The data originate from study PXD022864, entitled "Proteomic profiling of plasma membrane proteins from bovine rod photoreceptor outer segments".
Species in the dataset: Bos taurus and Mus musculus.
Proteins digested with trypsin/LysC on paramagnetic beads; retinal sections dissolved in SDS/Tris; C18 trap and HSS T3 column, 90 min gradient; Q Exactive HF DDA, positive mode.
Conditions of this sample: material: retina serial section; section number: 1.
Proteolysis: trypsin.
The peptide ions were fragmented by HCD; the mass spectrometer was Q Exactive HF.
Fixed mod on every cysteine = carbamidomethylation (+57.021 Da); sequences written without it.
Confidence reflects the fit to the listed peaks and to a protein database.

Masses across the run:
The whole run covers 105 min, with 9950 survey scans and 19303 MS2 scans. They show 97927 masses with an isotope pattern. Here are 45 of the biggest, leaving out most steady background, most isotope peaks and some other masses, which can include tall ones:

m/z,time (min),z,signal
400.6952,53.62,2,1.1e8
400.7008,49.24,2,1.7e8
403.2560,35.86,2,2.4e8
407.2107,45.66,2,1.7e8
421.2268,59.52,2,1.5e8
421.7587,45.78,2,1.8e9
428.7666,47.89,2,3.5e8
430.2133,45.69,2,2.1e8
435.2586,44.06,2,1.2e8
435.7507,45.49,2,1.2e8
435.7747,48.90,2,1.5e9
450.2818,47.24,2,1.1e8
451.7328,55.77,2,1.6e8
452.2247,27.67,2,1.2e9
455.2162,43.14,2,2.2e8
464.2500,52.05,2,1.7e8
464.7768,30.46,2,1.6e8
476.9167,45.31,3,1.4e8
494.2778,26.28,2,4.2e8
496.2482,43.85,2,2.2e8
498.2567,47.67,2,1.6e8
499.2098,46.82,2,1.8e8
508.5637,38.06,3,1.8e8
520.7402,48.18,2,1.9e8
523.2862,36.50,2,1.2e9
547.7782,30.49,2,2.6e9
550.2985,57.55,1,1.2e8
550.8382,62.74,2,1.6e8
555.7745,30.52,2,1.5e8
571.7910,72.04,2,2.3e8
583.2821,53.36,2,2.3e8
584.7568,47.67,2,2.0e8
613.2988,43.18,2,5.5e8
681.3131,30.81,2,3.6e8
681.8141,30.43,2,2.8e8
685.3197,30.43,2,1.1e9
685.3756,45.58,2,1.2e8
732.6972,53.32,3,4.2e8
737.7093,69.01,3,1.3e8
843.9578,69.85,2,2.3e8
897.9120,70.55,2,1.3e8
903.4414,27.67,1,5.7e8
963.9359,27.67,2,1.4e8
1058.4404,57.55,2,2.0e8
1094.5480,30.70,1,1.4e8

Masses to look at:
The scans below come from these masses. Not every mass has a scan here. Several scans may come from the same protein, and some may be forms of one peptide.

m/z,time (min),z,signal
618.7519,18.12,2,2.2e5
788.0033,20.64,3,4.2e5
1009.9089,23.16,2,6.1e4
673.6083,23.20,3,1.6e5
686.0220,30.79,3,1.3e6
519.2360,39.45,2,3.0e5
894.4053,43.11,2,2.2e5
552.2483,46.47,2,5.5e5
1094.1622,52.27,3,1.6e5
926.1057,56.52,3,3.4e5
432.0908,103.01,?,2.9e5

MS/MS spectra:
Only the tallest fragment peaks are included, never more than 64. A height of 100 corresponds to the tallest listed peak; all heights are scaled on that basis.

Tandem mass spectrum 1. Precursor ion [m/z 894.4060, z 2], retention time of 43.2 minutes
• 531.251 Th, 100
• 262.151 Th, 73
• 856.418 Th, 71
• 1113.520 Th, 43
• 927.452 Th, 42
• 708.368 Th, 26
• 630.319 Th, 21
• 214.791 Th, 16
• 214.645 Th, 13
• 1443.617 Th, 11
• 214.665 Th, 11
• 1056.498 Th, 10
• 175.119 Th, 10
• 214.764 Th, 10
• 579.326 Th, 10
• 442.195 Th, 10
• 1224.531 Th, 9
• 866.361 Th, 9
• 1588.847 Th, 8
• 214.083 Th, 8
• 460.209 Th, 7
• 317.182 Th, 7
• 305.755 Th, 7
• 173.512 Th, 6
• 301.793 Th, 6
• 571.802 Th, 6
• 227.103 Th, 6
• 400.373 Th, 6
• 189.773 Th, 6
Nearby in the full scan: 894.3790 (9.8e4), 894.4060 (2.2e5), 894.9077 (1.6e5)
Labelled peaks: 175.119 = y1; 214.083 = b3-18; 227.103 = internal PE; 262.151 = y2; 442.195 = b5-18; 460.209 = b5; 531.251 = y5; 630.319 = y6; 856.418 = y8; 927.452 = y9; 1056.498 = y10; 1113.520 = y11; 1224.531 = y12-17; 1443.617 = y14
Best match: SSGLDSQGEAPEVPGDSR (prob. 0.99)
Protein: Chloride intracellular channel protein 6 (Clic6, Q8BHB9)

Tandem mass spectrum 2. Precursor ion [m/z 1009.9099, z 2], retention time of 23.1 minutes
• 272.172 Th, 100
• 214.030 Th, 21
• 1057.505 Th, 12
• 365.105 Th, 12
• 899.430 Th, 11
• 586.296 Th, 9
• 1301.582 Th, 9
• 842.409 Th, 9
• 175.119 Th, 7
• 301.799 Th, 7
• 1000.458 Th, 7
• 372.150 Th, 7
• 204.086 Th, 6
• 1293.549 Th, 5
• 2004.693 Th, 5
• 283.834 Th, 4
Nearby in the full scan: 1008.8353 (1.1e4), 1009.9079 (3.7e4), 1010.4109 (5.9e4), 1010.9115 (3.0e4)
Labelled peaks: 175.119 = y1; 272.172 = y2; 586.296 = y5; 842.409 = y8; 899.430 = y9; 1057.505 = y11; 1301.582 = y13
Best match: EEGGCGQDEGTGGAQAQDPR (prob. 0.90)
Protein: Chloride intracellular channel protein 6 (Clic6, Q8BHB9)

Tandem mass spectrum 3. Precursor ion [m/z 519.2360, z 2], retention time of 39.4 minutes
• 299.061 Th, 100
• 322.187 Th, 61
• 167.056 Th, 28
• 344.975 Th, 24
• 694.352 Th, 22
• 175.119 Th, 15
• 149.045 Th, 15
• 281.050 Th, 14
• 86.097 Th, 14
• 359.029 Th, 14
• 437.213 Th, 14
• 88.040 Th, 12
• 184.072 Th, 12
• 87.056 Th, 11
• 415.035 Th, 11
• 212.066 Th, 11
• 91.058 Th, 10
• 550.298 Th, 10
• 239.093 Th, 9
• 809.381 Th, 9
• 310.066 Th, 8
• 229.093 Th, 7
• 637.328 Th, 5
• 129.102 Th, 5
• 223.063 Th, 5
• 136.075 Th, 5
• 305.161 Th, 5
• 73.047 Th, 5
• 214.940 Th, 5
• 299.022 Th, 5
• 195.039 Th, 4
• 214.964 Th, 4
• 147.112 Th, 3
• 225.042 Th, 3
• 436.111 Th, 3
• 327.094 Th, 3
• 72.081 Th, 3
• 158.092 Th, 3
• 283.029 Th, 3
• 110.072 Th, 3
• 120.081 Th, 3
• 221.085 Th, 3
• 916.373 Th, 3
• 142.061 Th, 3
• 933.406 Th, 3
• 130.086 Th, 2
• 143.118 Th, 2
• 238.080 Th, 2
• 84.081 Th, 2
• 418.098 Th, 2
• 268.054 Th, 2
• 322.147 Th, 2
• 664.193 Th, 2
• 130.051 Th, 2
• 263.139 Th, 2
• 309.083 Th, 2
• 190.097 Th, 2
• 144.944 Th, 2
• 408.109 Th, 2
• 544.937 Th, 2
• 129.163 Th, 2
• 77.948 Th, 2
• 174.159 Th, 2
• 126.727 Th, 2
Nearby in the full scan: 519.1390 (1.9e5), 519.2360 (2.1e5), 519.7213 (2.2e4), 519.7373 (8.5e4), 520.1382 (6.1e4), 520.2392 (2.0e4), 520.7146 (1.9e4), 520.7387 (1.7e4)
Labelled peaks: 86.097 = Imm-L/I; 87.056 = a1; 88.040 = Imm-D; 120.081 = Imm-F; 158.092 = y1-17; 175.119 = y1; 212.066 = b2-17; 229.093 = b2; 305.161 = y2-17; 322.187 = y2; 327.094 = b3-17; 437.213 = y3; 550.298 = y4; 637.328 = y5; 694.352 = y6; 809.381 = y7
Best match: NNDGSIDFR (prob. 0.99)
Protein: Lysophosphatidylcholine acyltransferase 2 (Lpcat2, Q8BYI6)

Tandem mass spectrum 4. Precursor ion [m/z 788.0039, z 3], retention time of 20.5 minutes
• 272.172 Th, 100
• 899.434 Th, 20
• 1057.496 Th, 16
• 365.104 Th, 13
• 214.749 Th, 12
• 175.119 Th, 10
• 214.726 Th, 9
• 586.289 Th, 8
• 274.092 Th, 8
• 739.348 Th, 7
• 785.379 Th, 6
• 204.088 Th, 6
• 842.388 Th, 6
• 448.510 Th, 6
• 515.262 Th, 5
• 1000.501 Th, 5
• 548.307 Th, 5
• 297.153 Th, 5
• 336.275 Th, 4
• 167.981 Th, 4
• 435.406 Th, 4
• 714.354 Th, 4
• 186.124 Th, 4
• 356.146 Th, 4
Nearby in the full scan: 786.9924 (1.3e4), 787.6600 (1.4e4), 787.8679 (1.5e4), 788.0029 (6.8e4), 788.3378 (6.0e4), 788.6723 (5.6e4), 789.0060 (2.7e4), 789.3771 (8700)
Against scan 2, the neutral mass is about 343.18 Da heavier. The peaks in common include that scan's y1, y2, y5, y9 and y11.
Labelled peaks: 175.119 = y1; 186.124 = internal GK; 272.172 = y2; 515.262 = y4; 586.289 = y5; 714.354 = y6; 785.379 = y7; 899.434 = y9; 1057.496 = y11
Best match: ASGKEEGGCGQDEGTGGAQAQDPR (prob. 0.90)
Protein: Chloride intracellular channel protein 6 (Clic6, Q8BHB9)

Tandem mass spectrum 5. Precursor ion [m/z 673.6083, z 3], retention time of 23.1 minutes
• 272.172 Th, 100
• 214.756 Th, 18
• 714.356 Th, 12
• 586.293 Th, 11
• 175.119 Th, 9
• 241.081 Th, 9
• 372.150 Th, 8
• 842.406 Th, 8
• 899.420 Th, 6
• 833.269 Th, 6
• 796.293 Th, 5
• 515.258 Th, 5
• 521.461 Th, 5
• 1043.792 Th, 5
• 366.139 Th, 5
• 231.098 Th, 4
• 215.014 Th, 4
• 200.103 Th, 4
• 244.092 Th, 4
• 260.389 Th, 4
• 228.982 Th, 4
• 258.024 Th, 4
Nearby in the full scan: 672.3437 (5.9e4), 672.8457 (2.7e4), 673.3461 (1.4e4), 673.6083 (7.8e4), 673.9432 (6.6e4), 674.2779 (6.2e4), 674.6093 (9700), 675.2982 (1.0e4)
The same neutral mass as scan 2, at another charge and at about the same time. Shared peaks include scan 2's y1, y2, y5, y8 and y9.
Labelled peaks: 175.119 = y1; 200.103 = internal AQ; 231.098 = a2; 241.081 = b2-18; 244.092 = internal QD; 272.172 = y2; 515.258 = y4; 586.293 = y5; 714.356 = y6; 833.269 = b8; 842.406 = y8; 899.420 = y9
Best match: EEGGCGQDEGTGGAQAQDPR (prob. 0.90)
Protein: Chloride intracellular channel protein 6 (Clic6, Q8BHB9)

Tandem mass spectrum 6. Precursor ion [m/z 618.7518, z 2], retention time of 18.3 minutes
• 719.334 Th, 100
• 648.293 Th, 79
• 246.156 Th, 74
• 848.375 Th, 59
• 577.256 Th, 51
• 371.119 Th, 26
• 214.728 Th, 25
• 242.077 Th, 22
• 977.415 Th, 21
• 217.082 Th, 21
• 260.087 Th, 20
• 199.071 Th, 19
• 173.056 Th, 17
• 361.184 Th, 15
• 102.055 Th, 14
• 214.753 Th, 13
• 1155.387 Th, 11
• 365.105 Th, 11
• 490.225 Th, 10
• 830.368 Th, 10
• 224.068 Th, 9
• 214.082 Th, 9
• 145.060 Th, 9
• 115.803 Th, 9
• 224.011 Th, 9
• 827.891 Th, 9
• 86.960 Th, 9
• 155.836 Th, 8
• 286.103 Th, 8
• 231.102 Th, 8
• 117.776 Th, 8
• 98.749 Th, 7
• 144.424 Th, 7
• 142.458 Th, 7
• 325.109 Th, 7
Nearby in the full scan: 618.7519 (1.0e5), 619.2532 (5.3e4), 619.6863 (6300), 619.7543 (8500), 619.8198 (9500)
Labelled peaks: 102.055 = Imm-E; 145.060 = a2; 173.056 = b2; 199.071 = internal SE-18; 217.082 = internal SE; 242.077 = b3-18; 246.156 = y2; 260.087 = b3; 361.184 = y3; 371.119 = b4-18; 490.225 = y4; 577.256 = y5; 648.293 = y6; 719.334 = y7; 830.368 = y8-18; 848.375 = y8; 977.415 = y9
Best match: DGSEEAASEDAR (prob. 0.99)
Protein: Chloride intracellular channel protein 6 (Clic6, Q8BHB9)

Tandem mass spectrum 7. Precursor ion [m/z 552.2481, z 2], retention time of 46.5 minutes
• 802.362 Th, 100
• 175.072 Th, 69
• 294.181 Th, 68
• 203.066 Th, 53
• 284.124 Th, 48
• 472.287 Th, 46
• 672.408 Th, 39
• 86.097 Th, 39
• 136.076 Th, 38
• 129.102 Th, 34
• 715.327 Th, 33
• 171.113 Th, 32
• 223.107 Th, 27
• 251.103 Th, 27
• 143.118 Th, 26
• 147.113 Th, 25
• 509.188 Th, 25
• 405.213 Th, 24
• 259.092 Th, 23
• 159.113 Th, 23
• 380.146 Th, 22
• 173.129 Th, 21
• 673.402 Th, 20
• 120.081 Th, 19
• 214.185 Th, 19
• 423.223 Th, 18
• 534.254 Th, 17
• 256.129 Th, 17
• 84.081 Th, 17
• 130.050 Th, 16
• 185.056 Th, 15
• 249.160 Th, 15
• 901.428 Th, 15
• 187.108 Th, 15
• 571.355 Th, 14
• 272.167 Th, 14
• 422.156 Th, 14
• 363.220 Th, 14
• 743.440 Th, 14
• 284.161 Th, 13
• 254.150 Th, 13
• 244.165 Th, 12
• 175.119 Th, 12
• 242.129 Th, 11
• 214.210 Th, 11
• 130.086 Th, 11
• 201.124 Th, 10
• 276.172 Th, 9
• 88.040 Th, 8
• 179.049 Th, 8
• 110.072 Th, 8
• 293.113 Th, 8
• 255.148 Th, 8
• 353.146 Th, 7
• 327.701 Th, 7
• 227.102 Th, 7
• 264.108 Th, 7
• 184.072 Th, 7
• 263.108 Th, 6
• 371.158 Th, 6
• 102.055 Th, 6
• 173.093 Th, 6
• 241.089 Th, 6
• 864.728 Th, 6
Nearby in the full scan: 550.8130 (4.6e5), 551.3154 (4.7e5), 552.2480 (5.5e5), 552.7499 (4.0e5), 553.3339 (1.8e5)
Labelled peaks: 84.081 = Imm-K-17; 88.040 = a1; 102.055 = Imm-E; 120.081 = Imm-F; 129.102 = y1-18; 130.086 = y1-17; 136.076 = Imm-Y; 147.113 = y1; 159.113 = internal SV-28; 175.072 = a2; 185.056 = b2-18; 187.108 = internal SV; 203.066 = b2; 223.107 = internal SY-28; 251.103 = internal SY; 259.092 = internal EE; 276.172 = y2-18; 284.124 = b3-18; 293.113 = internal YE; 294.181 = y2; 371.158 = b4-18; 380.146 = internal SYE; 405.213 = y3-18; 422.156 = internal YEE; 423.223 = y3; 509.188 = internal SYEE; 534.254 = y4-18; 715.327 = y5; 802.362 = y6; 901.428 = y7
Best match: DSVSYEEFK (prob. 0.99)
Protein: Lysophosphatidylcholine acyltransferase 2 (Lpcat2, Q8BYI6)

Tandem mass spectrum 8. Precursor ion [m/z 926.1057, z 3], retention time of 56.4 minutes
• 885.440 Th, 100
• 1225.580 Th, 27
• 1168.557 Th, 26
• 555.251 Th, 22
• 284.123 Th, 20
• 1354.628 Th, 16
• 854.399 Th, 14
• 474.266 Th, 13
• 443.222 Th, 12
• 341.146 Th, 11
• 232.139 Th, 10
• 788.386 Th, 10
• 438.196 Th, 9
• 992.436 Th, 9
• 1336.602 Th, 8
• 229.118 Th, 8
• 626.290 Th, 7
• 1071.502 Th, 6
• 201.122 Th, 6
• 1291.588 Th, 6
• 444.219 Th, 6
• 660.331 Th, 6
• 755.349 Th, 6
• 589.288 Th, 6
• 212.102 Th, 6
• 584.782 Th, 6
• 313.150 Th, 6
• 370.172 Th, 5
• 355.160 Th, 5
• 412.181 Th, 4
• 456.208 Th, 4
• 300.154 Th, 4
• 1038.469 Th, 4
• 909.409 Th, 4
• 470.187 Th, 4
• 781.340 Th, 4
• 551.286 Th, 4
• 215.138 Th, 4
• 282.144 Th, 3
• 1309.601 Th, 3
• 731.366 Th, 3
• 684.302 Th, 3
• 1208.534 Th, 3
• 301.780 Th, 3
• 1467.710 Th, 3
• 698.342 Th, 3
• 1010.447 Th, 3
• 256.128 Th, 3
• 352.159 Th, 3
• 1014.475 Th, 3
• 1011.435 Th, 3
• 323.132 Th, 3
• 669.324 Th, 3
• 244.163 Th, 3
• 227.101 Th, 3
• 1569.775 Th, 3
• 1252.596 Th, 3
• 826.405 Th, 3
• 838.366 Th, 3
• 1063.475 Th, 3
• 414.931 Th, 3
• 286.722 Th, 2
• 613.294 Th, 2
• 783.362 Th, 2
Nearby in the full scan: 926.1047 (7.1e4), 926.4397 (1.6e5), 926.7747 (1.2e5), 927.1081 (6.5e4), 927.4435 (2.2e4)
Labelled peaks: 201.122 = a2; 212.102 = internal GPG; 215.138 = internal TI; 227.101 = internal PE; 229.118 = b2; 232.139 = y2; 282.144 = b3-18; 284.123 = internal PEG; 300.154 = b3; 313.150 = internal APGS; 341.146 = internal EGPG; 355.160 = internal QPE; 370.172 = internal PGSQ; 412.181 = internal GQPE; 438.196 = internal PGEPG; 443.222 = y9^2+; 456.208 = internal PEGAT; 474.266 = y4; 555.251 = internal PGSQGQ; 584.782 = y12^2+; 589.288 = y5; 613.294 = y13^2+; 660.331 = y6; 669.324 = b7; 731.366 = y7; 788.386 = y8; 826.405 = a9; 854.399 = b9; 885.440 = y9; 1014.475 = y10; 1063.475 = b11-17; 1071.502 = y11; 1168.557 = y12; 1225.580 = y13; 1291.588 = b14-18; 1309.601 = b14; 1336.602 = y14-18; 1354.628 = y14; 1467.710 = y15
Best match: EVAPGSQGQPEGATIEGPGEPGAADLEGR (prob. 0.99)
Protein: Chloride intracellular channel protein 6 (Clic6, Q8BHB9)

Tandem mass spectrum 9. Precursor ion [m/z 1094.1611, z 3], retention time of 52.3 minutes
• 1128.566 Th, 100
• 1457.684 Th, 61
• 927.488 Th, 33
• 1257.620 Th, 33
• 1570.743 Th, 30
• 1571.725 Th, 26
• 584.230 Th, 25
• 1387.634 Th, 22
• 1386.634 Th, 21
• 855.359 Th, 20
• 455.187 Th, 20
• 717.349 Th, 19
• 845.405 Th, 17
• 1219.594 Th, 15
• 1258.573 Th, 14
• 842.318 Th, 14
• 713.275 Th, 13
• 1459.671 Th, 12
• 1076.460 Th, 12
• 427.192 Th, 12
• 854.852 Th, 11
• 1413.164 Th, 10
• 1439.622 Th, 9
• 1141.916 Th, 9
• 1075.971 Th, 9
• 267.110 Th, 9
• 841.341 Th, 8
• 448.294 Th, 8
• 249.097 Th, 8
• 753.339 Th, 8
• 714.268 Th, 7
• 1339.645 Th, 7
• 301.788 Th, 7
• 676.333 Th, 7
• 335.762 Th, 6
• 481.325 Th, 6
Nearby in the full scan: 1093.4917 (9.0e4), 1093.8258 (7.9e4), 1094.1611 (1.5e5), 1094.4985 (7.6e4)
Labelled peaks: 249.097 = internal EH-18; 267.110 = internal EH; 427.192 = a4; 455.187 = b4; 584.230 = b5; 713.275 = b6; 717.349 = y7; 842.318 = b7; 845.405 = y8; 854.852 = b15^2+; 855.359 = b15^2+ M+1; 1075.971 = b19^2+; 1128.566 = y11; 1257.620 = y12; 1386.634 = y13; 1387.634 = y13 M+1; 1457.684 = y14; 1570.743 = y15
Best match: STEHEEESQAELSNHLAEEPSVQGGEELGR with an M+2 precursor (prob. 0.90)
Protein: Chloride intracellular channel protein 6 (Clic6, Q8BHB9)

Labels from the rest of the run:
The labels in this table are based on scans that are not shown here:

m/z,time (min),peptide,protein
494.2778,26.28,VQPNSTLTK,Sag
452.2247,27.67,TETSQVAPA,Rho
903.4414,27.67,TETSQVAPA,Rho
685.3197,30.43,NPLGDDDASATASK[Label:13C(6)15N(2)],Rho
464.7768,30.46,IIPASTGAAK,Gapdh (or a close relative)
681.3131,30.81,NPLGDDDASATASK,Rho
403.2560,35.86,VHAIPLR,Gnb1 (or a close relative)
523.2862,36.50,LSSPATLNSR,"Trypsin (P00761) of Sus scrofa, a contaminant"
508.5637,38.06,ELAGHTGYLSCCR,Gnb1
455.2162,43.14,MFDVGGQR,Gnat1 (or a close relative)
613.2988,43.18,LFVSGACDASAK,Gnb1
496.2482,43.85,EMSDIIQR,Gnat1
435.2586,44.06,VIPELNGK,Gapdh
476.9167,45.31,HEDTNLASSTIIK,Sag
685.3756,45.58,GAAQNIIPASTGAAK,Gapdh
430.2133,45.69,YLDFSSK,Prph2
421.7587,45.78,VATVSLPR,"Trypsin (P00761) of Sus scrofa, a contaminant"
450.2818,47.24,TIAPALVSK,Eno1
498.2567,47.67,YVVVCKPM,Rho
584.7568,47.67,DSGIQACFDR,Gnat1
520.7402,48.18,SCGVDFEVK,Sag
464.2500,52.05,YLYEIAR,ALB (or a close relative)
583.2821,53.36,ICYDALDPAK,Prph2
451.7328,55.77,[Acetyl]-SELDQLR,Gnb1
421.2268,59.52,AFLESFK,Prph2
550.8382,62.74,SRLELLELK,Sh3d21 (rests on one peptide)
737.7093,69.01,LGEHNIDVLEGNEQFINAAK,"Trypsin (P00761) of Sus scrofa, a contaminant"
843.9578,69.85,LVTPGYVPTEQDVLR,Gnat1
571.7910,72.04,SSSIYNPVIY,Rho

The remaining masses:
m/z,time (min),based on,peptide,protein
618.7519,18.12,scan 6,DGSEEAASEDAR,Clic6
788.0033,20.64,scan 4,ASGKEEGGCGQDEGTGGAQAQDPR,Clic6
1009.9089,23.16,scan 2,EEGGCGQDEGTGGAQAQDPR,Clic6
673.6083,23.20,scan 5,EEGGCGQDEGTGGAQAQDPR,Clic6
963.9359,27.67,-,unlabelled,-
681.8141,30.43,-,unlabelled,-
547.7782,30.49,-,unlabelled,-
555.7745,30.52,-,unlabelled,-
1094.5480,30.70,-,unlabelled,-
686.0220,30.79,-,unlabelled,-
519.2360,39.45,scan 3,NNDGSIDFR,Lpcat2
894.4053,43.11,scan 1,SSGLDSQGEAPEVPGDSR,Clic6
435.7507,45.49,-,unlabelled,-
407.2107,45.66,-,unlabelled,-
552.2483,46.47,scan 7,DSVSYEEFK,Lpcat2
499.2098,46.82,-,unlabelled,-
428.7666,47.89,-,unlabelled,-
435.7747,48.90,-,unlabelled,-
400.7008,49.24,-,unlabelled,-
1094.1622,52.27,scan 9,STEHEEESQAELSNHLAEEPSVQGGEELGR with an M+2 precursor,Clic6
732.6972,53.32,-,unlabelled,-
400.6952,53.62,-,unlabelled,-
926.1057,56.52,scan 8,EVAPGSQGQPEGATIEGPGEPGAADLEGR,Clic6
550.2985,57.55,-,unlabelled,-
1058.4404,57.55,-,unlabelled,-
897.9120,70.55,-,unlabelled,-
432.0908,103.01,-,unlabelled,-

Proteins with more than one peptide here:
- Scans 1, 2, 4, 5, 6, 8 and 9: 6 peptides of Chloride intracellular channel protein 6 (Clic6, Q8BHB9). These scans cover residues 9-37, 58-81, 126-143, 250-261 and 312-341 of its 596 residues.
- Scans 3 and 7: 2 peptides of Lysophosphatidylcholine acyltransferase 2 (Lpcat2, Q8BYI6). These scans cover residues 406-414 and 479-487 of its 544 residues.